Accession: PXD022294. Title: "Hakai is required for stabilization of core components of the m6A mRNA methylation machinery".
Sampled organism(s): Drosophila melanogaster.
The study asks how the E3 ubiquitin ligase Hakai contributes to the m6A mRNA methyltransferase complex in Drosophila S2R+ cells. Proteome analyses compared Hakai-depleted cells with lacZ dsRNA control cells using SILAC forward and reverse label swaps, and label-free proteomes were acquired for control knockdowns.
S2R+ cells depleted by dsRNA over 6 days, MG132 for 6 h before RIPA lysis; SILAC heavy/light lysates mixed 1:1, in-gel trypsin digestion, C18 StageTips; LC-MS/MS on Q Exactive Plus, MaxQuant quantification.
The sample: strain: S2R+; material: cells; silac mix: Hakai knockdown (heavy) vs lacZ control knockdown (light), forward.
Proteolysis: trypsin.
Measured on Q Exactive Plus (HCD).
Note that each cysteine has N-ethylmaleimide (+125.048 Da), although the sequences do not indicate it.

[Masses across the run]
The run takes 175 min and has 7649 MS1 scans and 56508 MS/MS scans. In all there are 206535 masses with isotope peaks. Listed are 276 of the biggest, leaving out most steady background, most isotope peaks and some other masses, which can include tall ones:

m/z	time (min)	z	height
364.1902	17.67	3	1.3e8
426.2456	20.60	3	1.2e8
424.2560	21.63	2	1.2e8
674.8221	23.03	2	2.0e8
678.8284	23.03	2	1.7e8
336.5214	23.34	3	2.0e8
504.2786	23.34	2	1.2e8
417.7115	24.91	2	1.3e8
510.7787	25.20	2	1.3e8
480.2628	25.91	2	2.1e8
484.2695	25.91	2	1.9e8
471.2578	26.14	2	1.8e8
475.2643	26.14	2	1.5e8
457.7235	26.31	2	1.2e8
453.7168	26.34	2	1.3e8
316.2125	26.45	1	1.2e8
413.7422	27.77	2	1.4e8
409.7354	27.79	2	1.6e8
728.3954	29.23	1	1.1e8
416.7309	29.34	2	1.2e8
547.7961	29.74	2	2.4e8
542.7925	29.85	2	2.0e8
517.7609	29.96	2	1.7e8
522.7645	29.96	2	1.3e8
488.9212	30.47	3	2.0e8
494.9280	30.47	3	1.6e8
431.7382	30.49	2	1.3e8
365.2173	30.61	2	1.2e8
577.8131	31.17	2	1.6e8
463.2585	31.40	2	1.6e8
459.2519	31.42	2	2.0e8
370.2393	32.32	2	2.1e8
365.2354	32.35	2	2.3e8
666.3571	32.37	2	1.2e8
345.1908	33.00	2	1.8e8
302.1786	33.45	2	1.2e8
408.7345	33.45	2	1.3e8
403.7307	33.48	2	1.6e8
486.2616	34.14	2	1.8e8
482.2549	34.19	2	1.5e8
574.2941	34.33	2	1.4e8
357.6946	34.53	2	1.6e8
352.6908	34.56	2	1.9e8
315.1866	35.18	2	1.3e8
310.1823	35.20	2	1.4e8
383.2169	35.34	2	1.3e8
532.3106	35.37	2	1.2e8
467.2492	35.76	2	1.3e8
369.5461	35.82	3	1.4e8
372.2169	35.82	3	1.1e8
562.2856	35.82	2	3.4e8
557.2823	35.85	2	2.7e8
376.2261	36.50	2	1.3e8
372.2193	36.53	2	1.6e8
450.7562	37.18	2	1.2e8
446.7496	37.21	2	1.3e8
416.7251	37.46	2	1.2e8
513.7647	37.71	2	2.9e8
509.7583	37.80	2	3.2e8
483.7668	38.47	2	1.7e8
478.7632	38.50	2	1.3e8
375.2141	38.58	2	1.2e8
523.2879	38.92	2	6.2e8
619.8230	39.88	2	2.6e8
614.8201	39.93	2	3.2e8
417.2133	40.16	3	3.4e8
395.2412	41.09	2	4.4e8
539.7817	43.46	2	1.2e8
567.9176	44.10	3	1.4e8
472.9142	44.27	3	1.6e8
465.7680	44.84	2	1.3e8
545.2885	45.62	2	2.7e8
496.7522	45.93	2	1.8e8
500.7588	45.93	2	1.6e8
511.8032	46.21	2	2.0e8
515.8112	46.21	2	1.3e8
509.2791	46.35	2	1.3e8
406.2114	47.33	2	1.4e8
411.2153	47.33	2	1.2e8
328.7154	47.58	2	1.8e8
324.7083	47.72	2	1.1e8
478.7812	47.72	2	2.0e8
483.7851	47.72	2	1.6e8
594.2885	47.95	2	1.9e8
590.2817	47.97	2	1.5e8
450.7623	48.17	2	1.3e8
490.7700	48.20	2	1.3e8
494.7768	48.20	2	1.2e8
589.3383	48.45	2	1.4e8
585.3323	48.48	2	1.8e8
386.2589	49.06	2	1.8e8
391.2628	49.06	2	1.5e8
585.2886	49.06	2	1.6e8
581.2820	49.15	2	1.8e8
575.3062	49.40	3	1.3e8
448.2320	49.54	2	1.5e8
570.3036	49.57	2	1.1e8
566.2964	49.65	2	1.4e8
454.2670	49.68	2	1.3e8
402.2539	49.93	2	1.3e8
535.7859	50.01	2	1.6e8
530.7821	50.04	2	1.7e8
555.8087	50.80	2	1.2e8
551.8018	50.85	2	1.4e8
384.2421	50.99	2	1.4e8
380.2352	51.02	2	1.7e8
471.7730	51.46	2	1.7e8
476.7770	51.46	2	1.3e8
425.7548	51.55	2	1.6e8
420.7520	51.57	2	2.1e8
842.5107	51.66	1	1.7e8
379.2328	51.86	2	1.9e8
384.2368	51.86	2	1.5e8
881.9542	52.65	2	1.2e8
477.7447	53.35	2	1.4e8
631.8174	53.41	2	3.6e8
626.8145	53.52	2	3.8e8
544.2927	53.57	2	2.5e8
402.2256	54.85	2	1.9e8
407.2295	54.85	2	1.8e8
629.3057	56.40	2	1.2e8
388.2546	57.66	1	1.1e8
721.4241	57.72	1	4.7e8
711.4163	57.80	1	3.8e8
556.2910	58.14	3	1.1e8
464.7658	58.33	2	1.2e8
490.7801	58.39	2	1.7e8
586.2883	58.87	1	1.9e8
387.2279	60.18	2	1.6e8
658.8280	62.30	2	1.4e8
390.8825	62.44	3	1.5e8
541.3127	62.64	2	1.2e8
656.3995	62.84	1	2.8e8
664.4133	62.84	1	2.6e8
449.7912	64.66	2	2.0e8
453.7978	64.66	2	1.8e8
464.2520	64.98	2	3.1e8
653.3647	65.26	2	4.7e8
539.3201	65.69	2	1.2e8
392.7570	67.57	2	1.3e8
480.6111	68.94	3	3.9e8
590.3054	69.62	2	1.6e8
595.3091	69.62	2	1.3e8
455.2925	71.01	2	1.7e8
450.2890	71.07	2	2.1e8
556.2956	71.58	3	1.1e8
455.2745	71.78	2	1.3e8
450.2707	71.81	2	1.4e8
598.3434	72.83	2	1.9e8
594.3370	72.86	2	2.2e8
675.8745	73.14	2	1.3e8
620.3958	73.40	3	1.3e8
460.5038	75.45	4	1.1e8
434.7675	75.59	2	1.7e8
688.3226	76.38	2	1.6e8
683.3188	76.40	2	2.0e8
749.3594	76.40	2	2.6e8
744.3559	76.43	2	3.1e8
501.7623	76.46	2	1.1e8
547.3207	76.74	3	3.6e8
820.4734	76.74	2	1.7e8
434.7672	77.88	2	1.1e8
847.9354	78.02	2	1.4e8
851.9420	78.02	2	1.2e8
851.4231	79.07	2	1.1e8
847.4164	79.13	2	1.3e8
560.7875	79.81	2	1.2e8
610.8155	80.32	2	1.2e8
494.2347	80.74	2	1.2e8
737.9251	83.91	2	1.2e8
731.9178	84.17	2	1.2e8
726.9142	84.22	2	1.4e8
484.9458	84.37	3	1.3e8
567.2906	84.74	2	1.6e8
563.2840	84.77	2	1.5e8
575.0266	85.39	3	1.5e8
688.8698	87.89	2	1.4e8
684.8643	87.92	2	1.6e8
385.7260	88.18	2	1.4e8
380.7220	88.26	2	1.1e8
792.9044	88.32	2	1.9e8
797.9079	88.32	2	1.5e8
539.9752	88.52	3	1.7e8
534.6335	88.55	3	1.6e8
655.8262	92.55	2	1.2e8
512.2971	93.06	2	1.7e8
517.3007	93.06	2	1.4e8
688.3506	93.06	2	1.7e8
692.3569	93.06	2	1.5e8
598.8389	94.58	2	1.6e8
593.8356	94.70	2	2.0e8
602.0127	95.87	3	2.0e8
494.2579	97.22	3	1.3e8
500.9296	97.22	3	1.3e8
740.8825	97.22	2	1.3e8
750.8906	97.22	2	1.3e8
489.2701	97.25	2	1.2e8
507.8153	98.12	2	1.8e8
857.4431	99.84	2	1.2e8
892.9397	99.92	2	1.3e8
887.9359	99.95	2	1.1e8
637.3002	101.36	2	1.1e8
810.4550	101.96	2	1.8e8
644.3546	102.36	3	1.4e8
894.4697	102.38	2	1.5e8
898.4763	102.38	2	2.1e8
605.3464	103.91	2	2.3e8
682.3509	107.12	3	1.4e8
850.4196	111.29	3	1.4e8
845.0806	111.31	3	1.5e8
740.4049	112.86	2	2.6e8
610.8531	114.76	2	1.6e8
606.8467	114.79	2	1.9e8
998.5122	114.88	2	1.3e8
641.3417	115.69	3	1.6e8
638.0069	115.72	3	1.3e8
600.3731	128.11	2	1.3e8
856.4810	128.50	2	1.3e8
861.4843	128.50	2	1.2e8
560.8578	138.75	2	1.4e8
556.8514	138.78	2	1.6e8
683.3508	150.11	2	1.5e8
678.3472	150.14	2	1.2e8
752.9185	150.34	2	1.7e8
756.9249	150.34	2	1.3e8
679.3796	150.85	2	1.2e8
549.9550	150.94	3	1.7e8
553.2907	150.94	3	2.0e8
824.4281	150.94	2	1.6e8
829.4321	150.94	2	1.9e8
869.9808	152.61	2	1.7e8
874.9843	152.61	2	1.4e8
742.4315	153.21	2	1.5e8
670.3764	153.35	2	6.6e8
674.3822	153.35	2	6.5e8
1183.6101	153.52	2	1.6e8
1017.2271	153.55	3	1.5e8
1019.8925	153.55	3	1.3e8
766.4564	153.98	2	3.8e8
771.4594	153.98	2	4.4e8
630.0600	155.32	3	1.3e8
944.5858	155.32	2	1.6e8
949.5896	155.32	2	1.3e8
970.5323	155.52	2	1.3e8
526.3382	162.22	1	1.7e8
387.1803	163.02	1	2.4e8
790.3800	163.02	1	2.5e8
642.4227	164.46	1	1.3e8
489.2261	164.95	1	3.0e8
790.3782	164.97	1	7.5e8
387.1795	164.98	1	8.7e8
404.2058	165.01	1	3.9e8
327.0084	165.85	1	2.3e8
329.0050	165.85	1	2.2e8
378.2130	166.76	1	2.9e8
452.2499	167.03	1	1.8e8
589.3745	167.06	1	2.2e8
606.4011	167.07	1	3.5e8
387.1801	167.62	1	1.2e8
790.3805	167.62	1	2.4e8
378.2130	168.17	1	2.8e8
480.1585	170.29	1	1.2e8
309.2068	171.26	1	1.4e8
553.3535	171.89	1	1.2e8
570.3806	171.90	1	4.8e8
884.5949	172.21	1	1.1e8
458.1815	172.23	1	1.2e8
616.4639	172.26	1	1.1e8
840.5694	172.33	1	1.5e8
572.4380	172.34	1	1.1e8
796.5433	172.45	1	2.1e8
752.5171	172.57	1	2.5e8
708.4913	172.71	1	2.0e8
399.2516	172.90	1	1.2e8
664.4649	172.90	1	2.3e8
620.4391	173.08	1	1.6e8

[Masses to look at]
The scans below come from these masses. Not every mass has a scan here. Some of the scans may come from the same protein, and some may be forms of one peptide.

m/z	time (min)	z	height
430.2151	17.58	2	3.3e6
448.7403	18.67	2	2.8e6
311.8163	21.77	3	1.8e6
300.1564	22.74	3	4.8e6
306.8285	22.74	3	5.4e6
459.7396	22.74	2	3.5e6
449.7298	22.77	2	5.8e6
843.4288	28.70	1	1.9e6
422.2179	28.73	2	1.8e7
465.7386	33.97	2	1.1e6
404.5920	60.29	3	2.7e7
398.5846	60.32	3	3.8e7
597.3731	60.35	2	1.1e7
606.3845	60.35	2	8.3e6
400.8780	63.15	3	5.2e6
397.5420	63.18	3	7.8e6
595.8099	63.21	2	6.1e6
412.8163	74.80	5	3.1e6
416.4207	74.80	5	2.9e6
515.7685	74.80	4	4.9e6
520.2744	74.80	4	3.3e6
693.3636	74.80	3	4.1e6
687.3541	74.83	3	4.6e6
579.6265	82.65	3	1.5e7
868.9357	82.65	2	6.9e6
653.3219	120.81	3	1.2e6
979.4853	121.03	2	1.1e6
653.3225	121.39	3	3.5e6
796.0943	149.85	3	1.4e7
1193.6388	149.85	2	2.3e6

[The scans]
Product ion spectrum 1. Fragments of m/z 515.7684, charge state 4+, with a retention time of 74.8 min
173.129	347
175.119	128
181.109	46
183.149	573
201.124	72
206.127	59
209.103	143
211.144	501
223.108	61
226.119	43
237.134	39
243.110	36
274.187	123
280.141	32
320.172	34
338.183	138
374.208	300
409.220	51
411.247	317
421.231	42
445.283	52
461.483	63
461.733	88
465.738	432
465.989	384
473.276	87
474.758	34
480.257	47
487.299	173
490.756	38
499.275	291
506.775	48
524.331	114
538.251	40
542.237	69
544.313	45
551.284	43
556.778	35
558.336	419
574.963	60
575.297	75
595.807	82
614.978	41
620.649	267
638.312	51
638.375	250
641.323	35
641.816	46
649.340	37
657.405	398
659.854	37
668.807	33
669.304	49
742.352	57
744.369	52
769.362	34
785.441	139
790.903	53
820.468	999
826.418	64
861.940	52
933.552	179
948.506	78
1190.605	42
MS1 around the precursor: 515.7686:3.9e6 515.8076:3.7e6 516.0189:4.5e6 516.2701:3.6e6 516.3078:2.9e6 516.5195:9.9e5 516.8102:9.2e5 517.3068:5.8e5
Peaks accounted for: {"y1": 175.12, "y2": 274.19, "y3": 411.25, "y3++": 206.13, "y4": 524.33, "y5": 638.38, "y6": 785.44, "y7": 948.51, "y7++": 474.76, "y10": 1190.61, "y10++": 595.81, "y11++": 659.85, "y13++": 790.90, "y14++": 826.42, "y14+++": 551.28, "y15++": 861.94, "y15+++": 574.96, "y16+++": 620.65, "y16++++": 465.74, "b2": 201.12, "b3": 338.18, "b4": 409.22, "b5": 480.26, "b7": 742.35, "b11++": 556.78, "b12++": 638.31, "b3-H2O": 320.17, "a2": 173.13, "int GGQ": 243.11, "int HAA": 280.14, "y16++++ iso1": 465.99, "y15+++ iso1": 575.30}
Potential peptides: {"TVHAAFDKGGQYFNIHVR": 0.99}

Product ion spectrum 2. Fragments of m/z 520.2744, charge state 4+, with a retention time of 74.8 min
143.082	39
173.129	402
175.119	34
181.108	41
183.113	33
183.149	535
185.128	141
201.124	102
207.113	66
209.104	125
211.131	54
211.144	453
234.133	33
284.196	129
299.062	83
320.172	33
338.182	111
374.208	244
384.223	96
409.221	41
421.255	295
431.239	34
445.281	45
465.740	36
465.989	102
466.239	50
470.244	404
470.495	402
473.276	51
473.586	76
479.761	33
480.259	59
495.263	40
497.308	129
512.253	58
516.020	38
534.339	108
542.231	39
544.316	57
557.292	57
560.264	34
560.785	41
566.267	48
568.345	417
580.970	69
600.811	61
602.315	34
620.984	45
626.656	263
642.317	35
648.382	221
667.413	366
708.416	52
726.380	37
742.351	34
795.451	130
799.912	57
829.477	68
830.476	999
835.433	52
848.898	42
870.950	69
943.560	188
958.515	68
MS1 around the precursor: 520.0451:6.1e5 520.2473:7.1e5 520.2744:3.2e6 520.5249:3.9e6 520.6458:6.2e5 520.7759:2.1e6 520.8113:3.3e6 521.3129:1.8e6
Compared with scan 1, the neutral mass is about 18.02 Da heavier. Recurring here: scan 1's b2, b3, b4, b5 and b7. Moved by the same mass, divided by the ion's charge: that scan's y13++ to 799.91, y14++ to 835.43, y14+++ to 557.29, y15++ to 870.95, y15+++ to 580.97.
Peaks accounted for: {"y1": 185.13, "y2": 284.20, "y3": 421.26, "y3++": 211.13, "y4": 534.34, "y5": 648.38, "y6": 795.45, "y7": 958.52, "y7++": 479.76, "y10++": 600.81, "y12++": 726.38, "y13++": 799.91, "y14++": 835.43, "y14+++": 557.29, "y15++": 870.95, "y15+++": 580.97, "y16+++": 626.66, "y16++++": 470.24, "b2": 201.12, "b3": 338.18, "b4": 409.22, "b5": 480.26, "b7": 742.35, "b11++": 560.79, "b12++": 642.32, "b2-H2O": 183.11, "a2": 173.13, "prec-NH3++++": 516.02, "y16++++ iso1": 470.50}
Potential peptides: {"TVHAAFDK(+8)GGQYFNIHVR(+10)": 0.99}

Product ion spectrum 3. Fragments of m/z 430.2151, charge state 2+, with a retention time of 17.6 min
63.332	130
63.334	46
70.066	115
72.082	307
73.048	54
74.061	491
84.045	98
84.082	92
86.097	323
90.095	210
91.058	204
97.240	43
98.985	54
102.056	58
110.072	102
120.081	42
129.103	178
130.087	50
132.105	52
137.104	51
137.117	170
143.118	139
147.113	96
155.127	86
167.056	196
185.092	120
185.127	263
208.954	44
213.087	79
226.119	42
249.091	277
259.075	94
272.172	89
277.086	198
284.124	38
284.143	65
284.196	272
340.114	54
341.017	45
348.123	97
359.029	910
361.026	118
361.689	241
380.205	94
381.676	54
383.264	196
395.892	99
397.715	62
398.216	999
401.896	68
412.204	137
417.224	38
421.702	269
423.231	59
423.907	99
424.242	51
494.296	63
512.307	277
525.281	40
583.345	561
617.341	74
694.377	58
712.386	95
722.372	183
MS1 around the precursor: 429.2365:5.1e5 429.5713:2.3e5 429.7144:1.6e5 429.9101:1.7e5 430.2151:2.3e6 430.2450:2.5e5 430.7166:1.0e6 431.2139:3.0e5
Peaks accounted for: {"y1": 185.13, "y2": 284.20, "y3": 383.26, "y4": 512.31, "y5": 583.35, "y6": 712.39, "b2": 277.09, "b3": 348.12, "y4-H2O": 494.30, "y6-H2O": 694.38, "b2-CH4SO": 213.09, "b2-H2O": 259.08, "b3-CH4SO": 284.12, "a2": 249.09, "prec-CH4SO++": 398.22, "prec-NH3++": 421.70, "immonium V": 72.08, "immonium E-H2O": 84.05, "immonium E": 102.06}
Potential peptides: {"M(ox)EAEVVR(+10)": 0.99}

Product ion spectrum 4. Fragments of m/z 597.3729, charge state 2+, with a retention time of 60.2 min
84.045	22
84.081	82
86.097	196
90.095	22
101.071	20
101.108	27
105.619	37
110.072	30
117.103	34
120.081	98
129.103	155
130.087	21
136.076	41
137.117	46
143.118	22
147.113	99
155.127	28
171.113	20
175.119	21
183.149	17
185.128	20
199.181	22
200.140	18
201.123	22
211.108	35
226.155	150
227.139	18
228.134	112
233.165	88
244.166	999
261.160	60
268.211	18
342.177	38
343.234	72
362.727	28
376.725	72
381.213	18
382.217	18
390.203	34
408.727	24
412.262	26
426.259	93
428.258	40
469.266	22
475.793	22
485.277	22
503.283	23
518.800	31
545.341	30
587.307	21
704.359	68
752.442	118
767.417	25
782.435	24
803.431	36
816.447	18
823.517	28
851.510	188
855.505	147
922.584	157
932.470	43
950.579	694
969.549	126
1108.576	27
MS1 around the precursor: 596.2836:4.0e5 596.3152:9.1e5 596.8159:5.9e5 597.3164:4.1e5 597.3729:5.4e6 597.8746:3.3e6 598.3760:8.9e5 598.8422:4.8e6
Peaks accounted for: {"y1": 147.11, "y2": 244.17, "y3": 343.23, "y8": 922.58, "b2": 171.11, "b4": 428.26, "b7": 752.44, "b7++": 376.73, "b8": 851.51, "b8++": 426.26, "b9": 950.58, "b9++": 475.79, "y1-H2O": 129.10, "y1-NH3": 130.09, "y2-H2O": 226.16, "y2-NH3": 227.14, "a2": 143.12, "a8": 823.52, "int NI-CO": 200.14, "int NI": 228.13, "immonium K-NH3": 84.08, "immonium L/I": 86.10, "immonium K": 101.11}
Potential peptides: {"GITRPNIVVPK": 0.99}
Probable co-eluting peptide: LFEVGGSPASTK/2 at m/z 596.82, with b2 261.16, b3 390.20, y5 503.28, y8 704.36, y9 803.43, y10 932.47

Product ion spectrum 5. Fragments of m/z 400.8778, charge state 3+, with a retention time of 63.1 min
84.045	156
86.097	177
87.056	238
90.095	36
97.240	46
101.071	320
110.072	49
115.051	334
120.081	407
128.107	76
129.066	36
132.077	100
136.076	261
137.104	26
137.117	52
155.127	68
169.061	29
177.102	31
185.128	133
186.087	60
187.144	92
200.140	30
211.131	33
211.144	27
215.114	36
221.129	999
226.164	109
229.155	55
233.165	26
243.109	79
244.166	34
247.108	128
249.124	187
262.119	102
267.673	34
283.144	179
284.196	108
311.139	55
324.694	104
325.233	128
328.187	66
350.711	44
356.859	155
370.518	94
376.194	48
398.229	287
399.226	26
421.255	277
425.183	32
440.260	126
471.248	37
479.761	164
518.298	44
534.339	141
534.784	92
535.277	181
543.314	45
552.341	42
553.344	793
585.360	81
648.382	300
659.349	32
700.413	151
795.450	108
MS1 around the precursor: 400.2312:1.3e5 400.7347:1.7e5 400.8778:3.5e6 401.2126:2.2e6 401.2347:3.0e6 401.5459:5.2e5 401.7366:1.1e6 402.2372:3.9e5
Compared with scan 2, the neutral mass is about 877.46 Da lighter. Shared peaks include scan 2's y1, y2, y3, y3++, y4, y5, y6 and y7++.
Peaks accounted for: {"y1": 185.13, "y2": 284.20, "y3": 421.26, "y3++": 211.13, "y4": 534.34, "y4++": 267.67, "y5": 648.38, "y5++": 324.69, "y6": 795.45, "y6++": 398.23, "y7++": 479.76, "b2": 115.05, "b3": 243.11, "y7-NH3++": 471.25, "y8-NH3++": 535.28, "a2": 87.06, "a3": 215.11, "int GQ": 186.09, "int FN": 262.12, "int YF-CO": 283.14, "int YF": 311.14, "int YFN": 425.18, "immonium Q-NH3": 84.05, "immonium L/I": 86.10, "immonium Q": 101.07, "immonium H": 110.07, "immonium F": 120.08, "immonium Y": 136.08}
Potential peptides: {"GGQYFNIHVR(+10)": 0.99}

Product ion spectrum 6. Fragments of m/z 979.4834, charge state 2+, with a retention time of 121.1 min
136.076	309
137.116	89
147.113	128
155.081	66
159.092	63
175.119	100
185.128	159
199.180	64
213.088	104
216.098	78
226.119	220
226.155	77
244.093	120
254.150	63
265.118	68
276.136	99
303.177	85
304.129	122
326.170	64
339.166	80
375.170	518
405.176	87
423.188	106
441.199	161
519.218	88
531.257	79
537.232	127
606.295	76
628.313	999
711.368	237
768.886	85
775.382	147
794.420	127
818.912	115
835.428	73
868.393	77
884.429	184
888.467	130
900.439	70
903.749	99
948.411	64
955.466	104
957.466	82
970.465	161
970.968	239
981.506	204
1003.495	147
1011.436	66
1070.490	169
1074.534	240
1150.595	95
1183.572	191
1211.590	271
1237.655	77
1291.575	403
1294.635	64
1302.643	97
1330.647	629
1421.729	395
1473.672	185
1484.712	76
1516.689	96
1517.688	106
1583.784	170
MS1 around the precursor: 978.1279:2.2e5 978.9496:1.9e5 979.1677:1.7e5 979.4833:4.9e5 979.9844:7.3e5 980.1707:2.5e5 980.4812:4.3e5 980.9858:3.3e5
Peaks accounted for: {"y1": 147.11, "y2": 375.17, "y4": 531.26, "y5": 628.31, "y6": 775.38, "y7": 888.47, "y8": 1003.50, "y9": 1074.53, "y10": 1211.59, "y10++": 606.30, "y12": 1421.73, "y12++": 711.37, "y14++": 818.91, "y15++": 900.44, "b4": 423.19, "b5": 537.23, "b8": 884.43, "b9": 955.47, "b10": 1070.49, "b11": 1183.57, "b12": 1330.65, "b14": 1484.71, "b15": 1583.78, "b3-H2O": 304.13, "b4-H2O": 405.18, "b5-H2O": 519.22, "a12": 1302.64, "prec-H2O++": 970.47, "prec-NH3++": 970.97, "int PG": 155.08, "int TN": 216.10, "int PGV": 254.15, "int YT": 265.12, "immonium Y": 136.08}
Potential peptides: {"ASYTNPLHADLFPGVCK": 0.99}

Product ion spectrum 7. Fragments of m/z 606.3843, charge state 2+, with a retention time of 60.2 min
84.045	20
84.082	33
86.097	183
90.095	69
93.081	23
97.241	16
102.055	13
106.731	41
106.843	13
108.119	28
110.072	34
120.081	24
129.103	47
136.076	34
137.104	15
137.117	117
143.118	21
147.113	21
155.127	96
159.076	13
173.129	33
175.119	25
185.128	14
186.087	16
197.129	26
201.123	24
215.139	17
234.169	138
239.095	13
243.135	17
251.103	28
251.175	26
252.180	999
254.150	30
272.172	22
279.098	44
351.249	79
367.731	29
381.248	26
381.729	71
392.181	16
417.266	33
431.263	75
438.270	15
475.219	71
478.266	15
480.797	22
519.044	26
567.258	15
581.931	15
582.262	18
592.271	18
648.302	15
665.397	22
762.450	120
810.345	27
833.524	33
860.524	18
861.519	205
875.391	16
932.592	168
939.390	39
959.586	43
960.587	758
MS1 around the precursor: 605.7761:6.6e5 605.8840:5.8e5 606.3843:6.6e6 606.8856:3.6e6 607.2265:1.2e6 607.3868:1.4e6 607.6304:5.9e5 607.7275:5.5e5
Peaks accounted for: {"y1": 155.13, "y2": 252.18, "y3": 351.25, "b4": 438.27, "b7": 762.45, "b7++": 381.73, "b8": 861.52, "b8++": 431.26, "b9": 960.59, "b9++": 480.80, "y1-H2O": 137.12, "y2-H2O": 234.17, "b3-H2O": 254.15, "a2": 143.12, "a8": 833.52, "a9": 932.59, "int VP": 197.13, "int IT": 215.14, "int ITR(+10)": 381.25, "immonium L/I": 86.10}
Potential peptides: {"GITR(+10)PNIVVPK(+8)": 0.98}

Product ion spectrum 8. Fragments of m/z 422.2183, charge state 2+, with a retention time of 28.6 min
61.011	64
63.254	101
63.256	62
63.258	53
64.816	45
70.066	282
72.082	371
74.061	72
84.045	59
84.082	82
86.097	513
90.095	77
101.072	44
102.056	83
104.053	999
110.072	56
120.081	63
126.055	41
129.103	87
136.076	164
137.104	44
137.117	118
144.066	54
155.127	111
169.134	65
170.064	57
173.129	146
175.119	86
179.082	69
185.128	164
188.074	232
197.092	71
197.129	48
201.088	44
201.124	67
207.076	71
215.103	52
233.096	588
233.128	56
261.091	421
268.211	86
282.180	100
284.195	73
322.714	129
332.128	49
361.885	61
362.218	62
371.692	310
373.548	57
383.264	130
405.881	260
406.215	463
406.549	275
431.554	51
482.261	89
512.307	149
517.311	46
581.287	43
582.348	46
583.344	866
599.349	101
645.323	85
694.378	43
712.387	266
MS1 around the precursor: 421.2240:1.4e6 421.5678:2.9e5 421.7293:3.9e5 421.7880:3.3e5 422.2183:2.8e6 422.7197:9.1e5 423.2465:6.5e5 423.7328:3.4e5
Compared with scan 3, this peptide measures about 15.99 Da lighter. Shared peaks include that scan's y1, y2, y3, y4, y5 and y6. Moved by the same mass: that scan's b2 to 261.09, b3 to 332.13.
Peaks accounted for: {"y1": 185.13, "y2": 284.20, "y3": 383.26, "y4": 512.31, "y5": 583.34, "y6": 712.39, "b2": 261.09, "b3": 332.13, "y6-H2O": 694.38, "a2": 233.10, "int EA": 201.09, "immonium V": 72.08, "immonium E-H2O": 84.05, "immonium E": 102.06, "immonium M": 104.05}
Potential peptides: {"MEAEVVR(+10)": 0.99}

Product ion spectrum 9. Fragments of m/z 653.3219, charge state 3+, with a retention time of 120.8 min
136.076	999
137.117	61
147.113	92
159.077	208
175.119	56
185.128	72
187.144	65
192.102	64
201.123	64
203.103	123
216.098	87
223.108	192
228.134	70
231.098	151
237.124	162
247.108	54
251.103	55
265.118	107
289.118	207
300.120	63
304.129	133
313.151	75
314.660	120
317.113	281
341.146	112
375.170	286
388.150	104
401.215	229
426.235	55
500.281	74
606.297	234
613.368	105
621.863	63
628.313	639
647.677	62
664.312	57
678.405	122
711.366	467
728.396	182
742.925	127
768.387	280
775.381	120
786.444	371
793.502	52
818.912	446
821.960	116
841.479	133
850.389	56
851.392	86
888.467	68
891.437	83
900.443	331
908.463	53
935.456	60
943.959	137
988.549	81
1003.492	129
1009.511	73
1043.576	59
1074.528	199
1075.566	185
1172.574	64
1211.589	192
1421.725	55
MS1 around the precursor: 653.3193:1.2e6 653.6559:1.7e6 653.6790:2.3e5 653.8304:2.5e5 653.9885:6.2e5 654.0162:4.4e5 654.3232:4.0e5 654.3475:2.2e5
The same neutral mass as scan 6, in a different charge state and at about the same time. Shared peaks include scan 6's y8, y9, y10, y10++, y12, y12++, y14++ and y15++.
Peaks accounted for: {"y1": 147.11, "y2": 375.17, "y5": 628.31, "y5++": 314.66, "y6": 775.38, "y7": 888.47, "y8": 1003.49, "y9": 1074.53, "y10": 1211.59, "y10++": 606.30, "y12": 1421.73, "y12++": 711.37, "y13++": 768.39, "y14++": 818.91, "y15++": 900.44, "y16++": 943.96, "b2": 159.08, "y15-H2O++": 891.44, "b3-H2O": 304.13, "int TN": 216.10, "int SY-CO": 223.11, "int YT-CO": 237.12, "int YT-H2O": 247.11, "int SY": 251.10, "int YT": 265.12, "int TNP": 313.15, "int TNPL": 426.24, "immonium Y": 136.08}
Potential peptides: {"ASYTNPLHADLFPGVCK": 0.99}

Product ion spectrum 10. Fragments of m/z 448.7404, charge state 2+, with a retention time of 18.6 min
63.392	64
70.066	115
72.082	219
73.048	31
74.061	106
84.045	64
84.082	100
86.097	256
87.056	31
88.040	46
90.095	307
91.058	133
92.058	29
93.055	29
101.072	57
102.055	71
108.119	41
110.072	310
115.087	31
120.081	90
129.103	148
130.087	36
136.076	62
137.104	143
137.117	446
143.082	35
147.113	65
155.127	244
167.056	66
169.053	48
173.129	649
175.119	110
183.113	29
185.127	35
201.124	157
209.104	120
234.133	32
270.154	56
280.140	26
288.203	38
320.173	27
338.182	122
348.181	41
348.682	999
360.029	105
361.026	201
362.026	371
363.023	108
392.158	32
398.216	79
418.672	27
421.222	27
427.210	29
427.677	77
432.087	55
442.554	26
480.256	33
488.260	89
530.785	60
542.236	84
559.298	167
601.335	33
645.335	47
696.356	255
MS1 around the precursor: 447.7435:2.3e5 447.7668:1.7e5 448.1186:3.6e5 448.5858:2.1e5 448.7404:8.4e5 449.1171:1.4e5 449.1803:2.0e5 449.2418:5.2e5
Relative to scan 1, the neutral mass is about 1163.58 Da lighter. The peaks in common include scan 1's b2, b3 and b5.
Peaks accounted for: {"y1": 155.13, "y2": 270.15, "y4": 488.26, "y5": 559.30, "y6": 696.36, "y6++": 348.68, "y7++": 398.22, "b2": 201.12, "b3": 338.18, "b5": 480.26, "y1-H2O": 137.12, "b2-H2O": 183.11, "b3-H2O": 320.17, "a1": 74.06, "a2": 173.13, "int AA-CO": 115.09, "int AA": 143.08, "int HA": 209.10, "int HAA": 280.14, "int HAAF": 427.21, "immonium V": 72.08, "immonium D": 88.04, "immonium H": 110.07, "immonium F": 120.08}
Potential peptides: {"TVHAAFDK(+8)": 0.99}

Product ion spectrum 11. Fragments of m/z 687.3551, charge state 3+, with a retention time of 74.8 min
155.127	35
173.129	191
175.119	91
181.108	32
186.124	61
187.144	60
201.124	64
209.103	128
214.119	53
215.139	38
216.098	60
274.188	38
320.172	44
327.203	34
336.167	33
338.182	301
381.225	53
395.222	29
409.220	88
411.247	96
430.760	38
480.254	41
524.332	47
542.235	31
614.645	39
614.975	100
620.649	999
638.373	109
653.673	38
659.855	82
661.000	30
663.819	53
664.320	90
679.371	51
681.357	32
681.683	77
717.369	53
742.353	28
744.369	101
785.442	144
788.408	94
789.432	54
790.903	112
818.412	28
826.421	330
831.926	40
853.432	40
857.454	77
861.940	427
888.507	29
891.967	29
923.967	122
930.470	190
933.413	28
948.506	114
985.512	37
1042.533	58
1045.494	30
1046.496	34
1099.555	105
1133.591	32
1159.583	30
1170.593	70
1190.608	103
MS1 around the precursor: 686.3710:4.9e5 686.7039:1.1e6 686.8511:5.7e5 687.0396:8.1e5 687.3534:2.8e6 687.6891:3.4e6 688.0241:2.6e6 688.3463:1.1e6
Same neutral mass as scan 1, in a different charge state and at about the same time. Recurring here: scan 1's y6, y7, y10, y11++, y13++, y14++, y15++ and y16+++.
Peaks accounted for: {"y1": 175.12, "y2": 274.19, "y3": 411.25, "y4": 524.33, "y5": 638.37, "y6": 785.44, "y7": 948.51, "y9": 1133.59, "y10": 1190.61, "y11++": 659.86, "y12++": 717.37, "y13++": 790.90, "y14++": 826.42, "y15++": 861.94, "y16++": 930.47, "y16+++": 620.65, "y17+++": 653.67, "b2": 201.12, "b3": 338.18, "b4": 409.22, "b5": 480.25, "b7": 742.35, "b3-H2O": 320.17, "a2": 173.13, "a4": 381.23, "prec-H2O+++": 681.36, "prec-NH3+++": 681.68, "int HA-CO": 181.11, "int KG": 186.12, "int HA": 209.10}
Potential peptides: {"TVHAAFDKGGQYFNIHVR": 0.99}

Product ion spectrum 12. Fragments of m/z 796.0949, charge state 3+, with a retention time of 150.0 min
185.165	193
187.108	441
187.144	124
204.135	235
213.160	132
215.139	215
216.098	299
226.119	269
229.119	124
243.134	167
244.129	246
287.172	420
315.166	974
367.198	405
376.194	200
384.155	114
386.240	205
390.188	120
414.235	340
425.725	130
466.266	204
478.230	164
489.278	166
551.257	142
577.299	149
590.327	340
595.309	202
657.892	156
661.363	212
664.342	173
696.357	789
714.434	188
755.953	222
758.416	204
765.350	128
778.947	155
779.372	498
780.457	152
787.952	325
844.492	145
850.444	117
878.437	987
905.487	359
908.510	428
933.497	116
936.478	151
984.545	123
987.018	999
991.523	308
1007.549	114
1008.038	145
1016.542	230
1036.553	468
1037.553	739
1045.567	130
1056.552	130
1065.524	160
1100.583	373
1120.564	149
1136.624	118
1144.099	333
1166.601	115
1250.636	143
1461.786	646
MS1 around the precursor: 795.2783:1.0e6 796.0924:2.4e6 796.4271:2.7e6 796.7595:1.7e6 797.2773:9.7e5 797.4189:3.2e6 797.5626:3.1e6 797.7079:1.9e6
Peaks accounted for: {"y2": 204.14, "y3": 367.20, "y4": 466.27, "y5": 595.31, "y6": 696.36, "y8": 908.51, "y9": 1037.55, "y10": 1136.62, "y13": 1461.79, "y16++": 905.49, "y17++": 987.02, "y18++": 1036.55, "y20++": 1100.58, "y21++": 1144.10, "b2": 187.11, "b3": 244.13, "b4": 315.17, "b5": 414.24, "b6": 577.30, "b12": 1250.64, "b3-H2O": 226.12, "b8-H2O": 779.37, "a4": 287.17, "a5": 386.24, "int LV-CO": 185.17, "int LV": 213.16, "int EL-CO": 215.14, "int SGA": 216.10, "int DL": 229.12, "int EL": 243.13, "int YGY": 384.16}
Potential peptides: {"VSGAVYGYKPDLVELVTEVYGK": 0.99}

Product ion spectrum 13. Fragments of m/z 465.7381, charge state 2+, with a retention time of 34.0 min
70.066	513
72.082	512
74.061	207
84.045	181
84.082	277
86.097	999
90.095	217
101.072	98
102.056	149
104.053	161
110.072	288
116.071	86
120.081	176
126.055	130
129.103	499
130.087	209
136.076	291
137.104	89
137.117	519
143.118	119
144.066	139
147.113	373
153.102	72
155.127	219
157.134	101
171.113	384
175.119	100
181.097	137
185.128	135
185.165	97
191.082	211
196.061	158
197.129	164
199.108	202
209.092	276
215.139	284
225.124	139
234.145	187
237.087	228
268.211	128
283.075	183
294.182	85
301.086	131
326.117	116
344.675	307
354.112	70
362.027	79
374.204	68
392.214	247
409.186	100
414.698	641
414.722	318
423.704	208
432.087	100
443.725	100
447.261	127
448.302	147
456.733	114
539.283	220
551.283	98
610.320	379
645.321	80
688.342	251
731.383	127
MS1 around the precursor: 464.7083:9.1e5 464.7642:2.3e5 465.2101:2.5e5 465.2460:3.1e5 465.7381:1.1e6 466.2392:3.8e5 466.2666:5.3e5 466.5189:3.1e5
Peaks accounted for: {"y1": 147.11, "y5": 551.28, "y6": 688.34, "y6++": 344.68, "b1": 144.07, "y1-H2O": 129.10, "y1-NH3": 130.09, "b2-H2O": 225.12, "a1": 116.07, "a2": 215.14, "prec-H2O++": 456.73, "immonium V": 72.08, "immonium T": 74.06, "immonium K-NH3": 84.08, "immonium H": 110.07, "immonium F": 120.08}
Potential peptides: {"(ac)-TVHAAFDK": 0.60}

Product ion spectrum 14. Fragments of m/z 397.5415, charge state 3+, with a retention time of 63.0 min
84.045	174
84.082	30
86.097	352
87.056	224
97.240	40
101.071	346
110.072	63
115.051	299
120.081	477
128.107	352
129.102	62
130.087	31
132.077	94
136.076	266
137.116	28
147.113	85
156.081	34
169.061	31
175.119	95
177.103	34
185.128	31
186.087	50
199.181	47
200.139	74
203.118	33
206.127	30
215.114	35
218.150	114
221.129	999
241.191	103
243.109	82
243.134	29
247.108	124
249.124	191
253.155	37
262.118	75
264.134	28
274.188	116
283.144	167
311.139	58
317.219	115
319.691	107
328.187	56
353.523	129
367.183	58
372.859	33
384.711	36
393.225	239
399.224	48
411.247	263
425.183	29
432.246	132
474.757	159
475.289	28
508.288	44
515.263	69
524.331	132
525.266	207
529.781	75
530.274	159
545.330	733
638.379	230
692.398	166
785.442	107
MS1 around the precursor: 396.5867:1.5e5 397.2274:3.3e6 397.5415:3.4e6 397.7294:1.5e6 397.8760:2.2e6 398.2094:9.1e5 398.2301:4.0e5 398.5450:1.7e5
Compared with scan 5, the neutral mass is about 10.01 Da lighter. The peaks in common include that scan's b2 and b3. Moved by the same mass, divided by the ion's charge: scan 5's y1 to 175.12, y2 to 274.19, y3 to 411.25, y3++ to 206.13, y4 to 524.33.
Peaks accounted for: {"y1": 175.12, "y2": 274.19, "y3": 411.25, "y3++": 206.13, "y4": 524.33, "y5": 638.38, "y5++": 319.69, "y6": 785.44, "y6++": 393.23, "y7++": 474.76, "b2": 115.05, "b3": 243.11, "y6-NH3++": 384.71, "y8-NH3++": 530.27, "a2": 87.06, "a3": 215.11, "int YFN": 425.18, "immonium Q-NH3": 84.05, "immonium L/I": 86.10, "immonium Q": 101.07, "immonium H": 110.07, "immonium F": 120.08, "immonium Y": 136.08}
Potential peptides: {"GGQYFNIHVR": 0.99}

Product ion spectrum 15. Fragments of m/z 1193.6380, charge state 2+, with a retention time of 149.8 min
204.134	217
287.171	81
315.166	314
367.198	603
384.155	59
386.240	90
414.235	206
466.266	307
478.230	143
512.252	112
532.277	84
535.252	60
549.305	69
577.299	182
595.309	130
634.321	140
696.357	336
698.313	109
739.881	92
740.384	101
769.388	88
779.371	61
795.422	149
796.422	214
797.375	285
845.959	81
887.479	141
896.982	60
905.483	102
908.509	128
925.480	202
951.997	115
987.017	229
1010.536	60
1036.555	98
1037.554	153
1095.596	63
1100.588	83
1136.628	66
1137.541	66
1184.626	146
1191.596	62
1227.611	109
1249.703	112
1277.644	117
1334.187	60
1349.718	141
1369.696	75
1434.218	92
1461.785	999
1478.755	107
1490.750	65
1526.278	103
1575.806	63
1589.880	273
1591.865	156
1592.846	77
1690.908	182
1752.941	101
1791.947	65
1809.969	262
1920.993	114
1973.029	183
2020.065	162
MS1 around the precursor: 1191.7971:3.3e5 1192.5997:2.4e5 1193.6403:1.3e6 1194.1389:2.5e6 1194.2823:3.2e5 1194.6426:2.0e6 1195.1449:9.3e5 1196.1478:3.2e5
Same neutral mass as scan 12, in a different charge state and at about the same time. The peaks in common include that scan's y8, y9, y10, y13, y16++, y17++, y18++ and y20++.
Peaks accounted for: {"y2": 204.13, "y3": 367.20, "y4": 466.27, "y5": 595.31, "y6": 696.36, "y7": 795.42, "y8": 908.51, "y9": 1037.55, "y10": 1136.63, "y11": 1249.70, "y13": 1461.79, "y14": 1589.88, "y15": 1752.94, "y16": 1809.97, "y16++": 905.48, "y17": 1973.03, "y17++": 987.02, "y18++": 1036.56, "y20++": 1100.59, "b4": 315.17, "b5": 414.24, "b6": 577.30, "b7": 634.32, "b9": 925.48, "b13": 1349.72, "b14": 1478.76, "b14++": 739.88, "b15++": 796.42, "b16": 1690.91, "b16++": 845.96, "b17": 1791.95, "b18": 1920.99, "b19": 2020.07, "b19++": 1010.54, "b8-H2O": 779.37, "b17-H2O++": 887.48, "b18-H2O++": 952.00, "a4": 287.17, "a5": 386.24, "a6": 549.31, "prec-H2O++": 1184.63, "int YGY": 384.16, "int YGYK": 512.25, "b14++ iso1": 740.38}
Potential peptides: {"VSGAVYGYKPDLVELVTEVYGK": 0.99}

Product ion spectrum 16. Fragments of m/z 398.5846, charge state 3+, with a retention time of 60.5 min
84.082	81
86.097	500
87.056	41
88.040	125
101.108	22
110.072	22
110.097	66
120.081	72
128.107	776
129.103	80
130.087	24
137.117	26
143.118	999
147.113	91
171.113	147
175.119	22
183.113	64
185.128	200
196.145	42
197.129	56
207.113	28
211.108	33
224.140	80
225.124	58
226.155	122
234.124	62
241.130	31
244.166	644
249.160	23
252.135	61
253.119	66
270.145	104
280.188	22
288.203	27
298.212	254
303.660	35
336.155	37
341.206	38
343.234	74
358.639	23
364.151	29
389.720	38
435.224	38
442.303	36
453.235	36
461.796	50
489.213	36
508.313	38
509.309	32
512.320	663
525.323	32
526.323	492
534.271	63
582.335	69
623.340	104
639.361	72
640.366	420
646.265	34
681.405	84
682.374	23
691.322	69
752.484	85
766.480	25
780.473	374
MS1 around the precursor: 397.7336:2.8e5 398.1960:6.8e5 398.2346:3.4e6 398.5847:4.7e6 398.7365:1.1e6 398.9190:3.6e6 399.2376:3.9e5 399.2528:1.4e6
The same neutral mass as scan 4, at another charge and at about the same time. Recurring here: that scan's b2, y1, y2 and y3.
Peaks accounted for: {"y1": 147.11, "y2": 244.17, "y3": 343.23, "y4": 442.30, "y7": 766.48, "y8++": 461.80, "y9++": 512.32, "b2": 171.11, "b6": 639.36, "y1-H2O": 129.10, "y1-NH3": 130.09, "y2-H2O": 226.16, "a2": 143.12, "int VP": 197.13, "immonium K-NH3": 84.08, "immonium L/I": 86.10, "immonium N": 87.06, "immonium K": 101.11}
Potential peptides: {"GITRPNIVVPK": 0.99}

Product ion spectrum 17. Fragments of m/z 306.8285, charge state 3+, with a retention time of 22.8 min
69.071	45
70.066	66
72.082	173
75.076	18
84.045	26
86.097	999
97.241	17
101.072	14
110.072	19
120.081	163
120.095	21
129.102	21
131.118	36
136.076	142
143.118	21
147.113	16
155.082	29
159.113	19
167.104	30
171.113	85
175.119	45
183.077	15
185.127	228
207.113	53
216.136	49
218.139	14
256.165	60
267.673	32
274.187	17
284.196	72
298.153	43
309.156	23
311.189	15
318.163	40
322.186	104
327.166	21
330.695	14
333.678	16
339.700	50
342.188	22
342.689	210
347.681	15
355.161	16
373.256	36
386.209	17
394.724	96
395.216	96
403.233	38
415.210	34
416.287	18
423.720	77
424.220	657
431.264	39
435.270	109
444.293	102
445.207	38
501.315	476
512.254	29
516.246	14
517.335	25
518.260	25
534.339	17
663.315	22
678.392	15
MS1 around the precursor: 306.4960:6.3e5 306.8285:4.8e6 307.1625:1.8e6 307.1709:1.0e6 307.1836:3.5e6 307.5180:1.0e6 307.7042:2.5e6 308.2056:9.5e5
Peaks accounted for: {"y1": 185.13, "y2": 256.17, "y3": 403.23, "y4": 518.26, "y5++": 342.69, "y6++": 424.22, "b4": 516.25, "b5": 663.32, "y3-NH3": 386.21, "a2": 207.11, "int YR(+10)D": 445.21, "immonium F": 120.08, "immonium Y": 136.08}
Potential peptides: {"AYR(+10)DFAR(+10)": 0.99}

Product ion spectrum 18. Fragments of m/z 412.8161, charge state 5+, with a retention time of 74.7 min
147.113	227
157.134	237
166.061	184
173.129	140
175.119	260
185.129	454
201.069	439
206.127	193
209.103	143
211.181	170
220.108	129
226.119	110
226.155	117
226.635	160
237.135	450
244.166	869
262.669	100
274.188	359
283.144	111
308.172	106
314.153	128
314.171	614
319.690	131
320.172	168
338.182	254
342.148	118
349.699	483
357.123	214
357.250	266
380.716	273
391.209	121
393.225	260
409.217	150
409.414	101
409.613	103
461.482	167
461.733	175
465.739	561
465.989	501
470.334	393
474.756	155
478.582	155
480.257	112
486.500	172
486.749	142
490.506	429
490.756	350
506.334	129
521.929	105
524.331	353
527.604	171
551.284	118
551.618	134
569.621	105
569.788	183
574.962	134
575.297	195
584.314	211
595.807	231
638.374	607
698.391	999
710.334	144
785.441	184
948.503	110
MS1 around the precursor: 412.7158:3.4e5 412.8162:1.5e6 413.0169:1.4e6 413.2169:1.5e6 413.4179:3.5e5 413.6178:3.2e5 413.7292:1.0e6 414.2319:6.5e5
The same neutral mass as scan 1, at another charge and at about the same time. Shared peaks include scan 1's y4, y5, y6, y7, y7++, y10++, y14+++ and y15+++.
Peaks accounted for: {"y1": 175.12, "y2": 274.19, "y3++": 206.13, "y4": 524.33, "y4++": 262.67, "y5": 638.37, "y5++": 319.69, "y6": 785.44, "y6++": 393.23, "y7": 948.50, "y7++": 474.76, "y10++": 595.81, "y12+++": 478.58, "y13+++": 527.60, "y14+++": 551.28, "y15+++": 574.96, "b3": 338.18, "b4": 409.22, "b5": 480.26, "b3-H2O": 320.17, "b4-H2O": 391.21, "a2": 173.13, "prec-NH3^5": 409.41, "int VHA": 308.17, "prec-NH3^5 iso1": 409.61, "y14+++ iso1": 551.62, "y15+++ iso1": 575.30}
Potential peptides: {"TVHAAFDKGGQYFNIHVR": 0.99}
Probable co-eluting peptide: GACLLPK/2 at m/z 413.73, with y1 147.11, y2 244.17, b3 357.12, y3 357.25, y4 470.33, y5 698.39

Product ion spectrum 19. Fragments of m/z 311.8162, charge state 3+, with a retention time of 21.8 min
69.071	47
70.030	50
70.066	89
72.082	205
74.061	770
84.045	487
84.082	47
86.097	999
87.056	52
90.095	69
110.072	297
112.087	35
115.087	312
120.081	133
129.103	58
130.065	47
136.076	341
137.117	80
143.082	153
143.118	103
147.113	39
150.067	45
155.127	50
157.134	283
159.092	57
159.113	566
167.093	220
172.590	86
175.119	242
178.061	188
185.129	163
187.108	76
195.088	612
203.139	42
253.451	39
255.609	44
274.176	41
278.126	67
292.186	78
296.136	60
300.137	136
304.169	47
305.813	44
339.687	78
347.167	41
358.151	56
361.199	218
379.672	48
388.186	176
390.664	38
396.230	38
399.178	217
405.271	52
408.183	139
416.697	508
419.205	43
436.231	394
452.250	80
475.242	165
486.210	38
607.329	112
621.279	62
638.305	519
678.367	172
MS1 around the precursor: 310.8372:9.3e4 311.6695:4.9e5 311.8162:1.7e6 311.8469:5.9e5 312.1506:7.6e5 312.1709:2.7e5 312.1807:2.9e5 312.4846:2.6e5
Peaks accounted for: {"y1": 175.12, "y2": 361.20, "y3": 475.24, "y4": 638.31, "y5++": 388.19, "y6++": 416.70, "b3": 296.14, "y2-NH3++": 172.59, "y4-NH3": 621.28, "y5-NH3++": 379.67, "y6-NH3++": 408.18, "b3-H2O": 278.13, "a1": 74.06, "prec-H2O+++": 305.81, "int GHY": 358.15, "immonium N": 87.06, "immonium H": 110.07, "immonium R-NH3": 112.09, "immonium Y": 136.08, "immonium W": 159.09}
Potential peptides: {"TGHYNWR": 0.99}

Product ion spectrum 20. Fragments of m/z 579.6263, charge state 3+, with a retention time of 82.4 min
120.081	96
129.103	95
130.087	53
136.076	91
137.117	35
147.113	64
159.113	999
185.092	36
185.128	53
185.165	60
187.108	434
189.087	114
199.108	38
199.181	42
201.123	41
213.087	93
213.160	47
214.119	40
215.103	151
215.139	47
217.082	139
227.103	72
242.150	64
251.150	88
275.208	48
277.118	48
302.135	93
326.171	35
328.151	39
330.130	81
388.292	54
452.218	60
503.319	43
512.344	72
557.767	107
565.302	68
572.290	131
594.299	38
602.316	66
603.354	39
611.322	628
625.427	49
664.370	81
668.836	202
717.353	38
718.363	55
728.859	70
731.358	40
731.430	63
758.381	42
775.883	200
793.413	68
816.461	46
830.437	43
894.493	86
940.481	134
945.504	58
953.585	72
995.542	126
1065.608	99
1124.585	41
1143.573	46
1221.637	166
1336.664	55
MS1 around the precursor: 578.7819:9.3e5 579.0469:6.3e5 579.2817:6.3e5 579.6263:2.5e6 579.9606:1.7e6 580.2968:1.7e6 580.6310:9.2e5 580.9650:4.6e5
Peaks accounted for: {"y1": 147.11, "y2": 275.21, "y3": 388.29, "y4": 503.32, "y6": 731.43, "y7": 894.49, "y8": 995.54, "y9": 1124.59, "y10": 1221.64, "y10++": 611.32, "y11": 1336.66, "y11++": 668.84, "y12++": 718.36, "y13++": 775.88, "b2": 187.11, "b3": 302.14, "y1-H2O": 129.10, "y1-NH3": 130.09, "y10-H2O++": 602.32, "a2": 159.11, "int DP-CO": 185.09, "int PE-CO": 199.11, "int DP": 213.09, "int VD": 215.10, "int PE": 227.10, "int PET": 328.15, "int DVD": 330.13, "immonium Y": 136.08}
Potential peptides: {"SVDVDPETYEVDIKK": 0.99}

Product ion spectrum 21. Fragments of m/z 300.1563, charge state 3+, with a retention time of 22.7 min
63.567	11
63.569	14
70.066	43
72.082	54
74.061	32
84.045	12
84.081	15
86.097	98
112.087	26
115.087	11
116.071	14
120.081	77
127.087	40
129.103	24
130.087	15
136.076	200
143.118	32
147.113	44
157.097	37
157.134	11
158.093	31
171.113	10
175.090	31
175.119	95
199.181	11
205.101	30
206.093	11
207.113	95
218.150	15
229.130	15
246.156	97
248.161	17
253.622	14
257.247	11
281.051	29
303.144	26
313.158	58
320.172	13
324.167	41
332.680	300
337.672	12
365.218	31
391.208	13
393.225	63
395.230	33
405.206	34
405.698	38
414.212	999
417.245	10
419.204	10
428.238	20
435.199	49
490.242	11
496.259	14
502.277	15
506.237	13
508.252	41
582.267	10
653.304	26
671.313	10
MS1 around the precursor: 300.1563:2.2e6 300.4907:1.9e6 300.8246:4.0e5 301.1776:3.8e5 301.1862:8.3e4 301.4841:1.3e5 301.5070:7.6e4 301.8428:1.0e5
Peaks accounted for: {"y1": 175.12, "y2": 246.16, "y3": 393.23, "y4": 508.25, "y5++": 332.68, "y6++": 414.21, "b3": 391.21, "b4": 506.24, "b4++": 253.62, "b5": 653.30, "y1-NH3": 158.09, "y2-NH3": 229.13, "y4-H2O": 490.24, "y5-NH3++": 324.17, "y6-H2O++": 405.21, "y6-NH3++": 405.70, "a2": 207.11, "int YR": 320.17, "int RDF": 419.20, "int YRD": 435.20, "int YRDF": 582.27, "immonium R-NH3": 112.09, "immonium F": 120.08, "immonium Y": 136.08}
Potential peptides: {"AYRDFAR": 0.99}

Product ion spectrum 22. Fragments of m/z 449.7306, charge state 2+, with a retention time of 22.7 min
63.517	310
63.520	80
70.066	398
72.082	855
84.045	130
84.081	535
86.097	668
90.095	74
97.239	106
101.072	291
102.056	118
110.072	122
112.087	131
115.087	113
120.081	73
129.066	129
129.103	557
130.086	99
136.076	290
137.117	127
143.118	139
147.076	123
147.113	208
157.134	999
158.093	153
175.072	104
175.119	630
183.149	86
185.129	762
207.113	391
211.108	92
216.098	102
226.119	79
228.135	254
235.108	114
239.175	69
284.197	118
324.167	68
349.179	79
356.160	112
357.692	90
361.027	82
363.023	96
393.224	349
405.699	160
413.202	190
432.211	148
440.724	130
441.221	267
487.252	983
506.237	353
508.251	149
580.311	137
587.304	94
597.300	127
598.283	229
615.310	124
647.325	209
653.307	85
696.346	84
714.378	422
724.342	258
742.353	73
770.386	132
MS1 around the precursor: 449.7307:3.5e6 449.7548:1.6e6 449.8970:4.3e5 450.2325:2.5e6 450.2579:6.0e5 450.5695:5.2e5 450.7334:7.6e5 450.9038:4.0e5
Same neutral mass as scan 21, in a different charge state and at about the same time. The peaks in common include scan 21's b4, b5, y1, y3 and y4.
Peaks accounted for: {"y1": 175.12, "y3": 393.22, "y4": 508.25, "b2": 235.11, "b4": 506.24, "b5": 653.31, "b6": 724.34, "y1-NH3": 158.09, "y5-NH3": 647.33, "y5-NH3++": 324.17, "y6-NH3++": 405.70, "a2": 207.11, "a6": 696.35, "prec-H2O++": 440.72, "prec-NH3++": 441.22, "immonium R-NH3": 112.09, "immonium F": 120.08, "immonium Y": 136.08}
Potential peptides: {"AYRDFAR": 0.98}

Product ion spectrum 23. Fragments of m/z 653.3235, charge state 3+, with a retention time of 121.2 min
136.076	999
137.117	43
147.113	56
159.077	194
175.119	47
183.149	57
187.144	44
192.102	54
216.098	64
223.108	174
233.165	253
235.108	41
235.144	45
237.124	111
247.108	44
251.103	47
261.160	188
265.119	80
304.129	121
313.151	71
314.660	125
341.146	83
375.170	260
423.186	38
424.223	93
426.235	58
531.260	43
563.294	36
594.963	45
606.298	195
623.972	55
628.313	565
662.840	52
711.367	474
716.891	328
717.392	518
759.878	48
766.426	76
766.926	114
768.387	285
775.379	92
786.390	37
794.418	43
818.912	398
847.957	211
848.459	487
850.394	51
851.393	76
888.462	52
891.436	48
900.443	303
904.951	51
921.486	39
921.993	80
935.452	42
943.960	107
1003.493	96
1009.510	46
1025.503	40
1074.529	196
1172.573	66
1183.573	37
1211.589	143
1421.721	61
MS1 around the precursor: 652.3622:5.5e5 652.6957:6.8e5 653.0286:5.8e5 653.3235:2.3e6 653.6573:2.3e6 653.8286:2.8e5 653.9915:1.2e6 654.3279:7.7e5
Same neutral mass as scan 6, at another charge and at about the same time. Shared peaks include scan 6's y8, y9, y10, y10++, y12, y12++, y14++ and y15++.
Peaks accounted for: {"y1": 147.11, "y2": 375.17, "y4": 531.26, "y5": 628.31, "y5++": 314.66, "y6": 775.38, "y7": 888.46, "y8": 1003.49, "y9": 1074.53, "y10": 1211.59, "y10++": 606.30, "y11++": 662.84, "y12": 1421.72, "y12++": 711.37, "y13++": 768.39, "y14++": 818.91, "y15++": 900.44, "y16++": 943.96, "b2": 159.08, "b4": 423.19, "b11": 1183.57, "y13-NH3++": 759.88, "y15-H2O++": 891.44, "y16-NH3++": 935.45, "b3-H2O": 304.13, "int TN": 216.10, "int SY-CO": 223.11, "int LF-CO": 233.17, "int YT-CO": 237.12, "int YT-H2O": 247.11, "int SY": 251.10, "int LF": 261.16, "int YT": 265.12, "int TNP": 313.15, "int TNPL": 426.24, "immonium Y": 136.08}
Potential peptides: {"ASYTNPLHADLFPGVCK": 0.99}

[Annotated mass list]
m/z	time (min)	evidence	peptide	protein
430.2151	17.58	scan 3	M(ox)EAEVVR(+10)	Sply
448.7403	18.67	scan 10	TVHAAFDK(+8)	Sply
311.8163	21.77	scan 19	TGHYNWR	Sply
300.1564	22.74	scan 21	AYRDFAR	Sply
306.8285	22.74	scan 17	AYR(+10)DFAR(+10)	Sply
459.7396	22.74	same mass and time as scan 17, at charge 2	AYR(+10)DFAR(+10)	Sply
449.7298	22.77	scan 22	AYRDFAR	Sply
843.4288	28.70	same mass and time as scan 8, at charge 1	MEAEVVR(+10)	Sply
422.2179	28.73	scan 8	MEAEVVR(+10)	Sply
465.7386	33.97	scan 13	(ac)-TVHAAFDK (uncertain)	Sply, if the peptide is right
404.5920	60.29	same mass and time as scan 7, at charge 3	GITR(+10)PNIVVPK(+8)	Sply
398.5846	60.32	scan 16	GITRPNIVVPK	Sply
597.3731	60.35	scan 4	GITRPNIVVPK	Sply
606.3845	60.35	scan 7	GITR(+10)PNIVVPK(+8)	Sply
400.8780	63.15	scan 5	GGQYFNIHVR(+10)	Sply
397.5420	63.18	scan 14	GGQYFNIHVR	Sply
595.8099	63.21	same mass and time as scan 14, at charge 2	GGQYFNIHVR	Sply
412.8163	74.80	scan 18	TVHAAFDKGGQYFNIHVR	Sply
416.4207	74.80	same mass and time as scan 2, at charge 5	TVHAAFDK(+8)GGQYFNIHVR(+10)	Sply
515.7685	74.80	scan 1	TVHAAFDKGGQYFNIHVR	Sply
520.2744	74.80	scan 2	TVHAAFDK(+8)GGQYFNIHVR(+10)	Sply
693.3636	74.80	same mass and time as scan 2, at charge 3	TVHAAFDK(+8)GGQYFNIHVR(+10)	Sply
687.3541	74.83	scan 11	TVHAAFDKGGQYFNIHVR	Sply
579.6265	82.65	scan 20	SVDVDPETYEVDIKK	Sply
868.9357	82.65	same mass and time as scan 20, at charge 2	SVDVDPETYEVDIKK	Sply
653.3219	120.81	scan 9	ASYTNPLHADLFPGVCK	Sply
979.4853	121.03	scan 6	ASYTNPLHADLFPGVCK	Sply
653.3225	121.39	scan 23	ASYTNPLHADLFPGVCK	Sply
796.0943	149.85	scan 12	VSGAVYGYKPDLVELVTEVYGK	Sply
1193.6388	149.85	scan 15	VSGAVYGYKPDLVELVTEVYGK	Sply

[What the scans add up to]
- Scans 1, 2, 3, 4, 5, 6, 7, 8, 9, 10, 11, 12, 14, 15, 16, 17, 18, 19, 20, 21, 22 and 23: 10 peptides of Sphingosine-1-phosphate lyase (Sply, Q9V7Y2). These scans cover residues 123-129, 133-178, 208-214 and 218-261 of its 545 residues. Scan 13 may belong here too.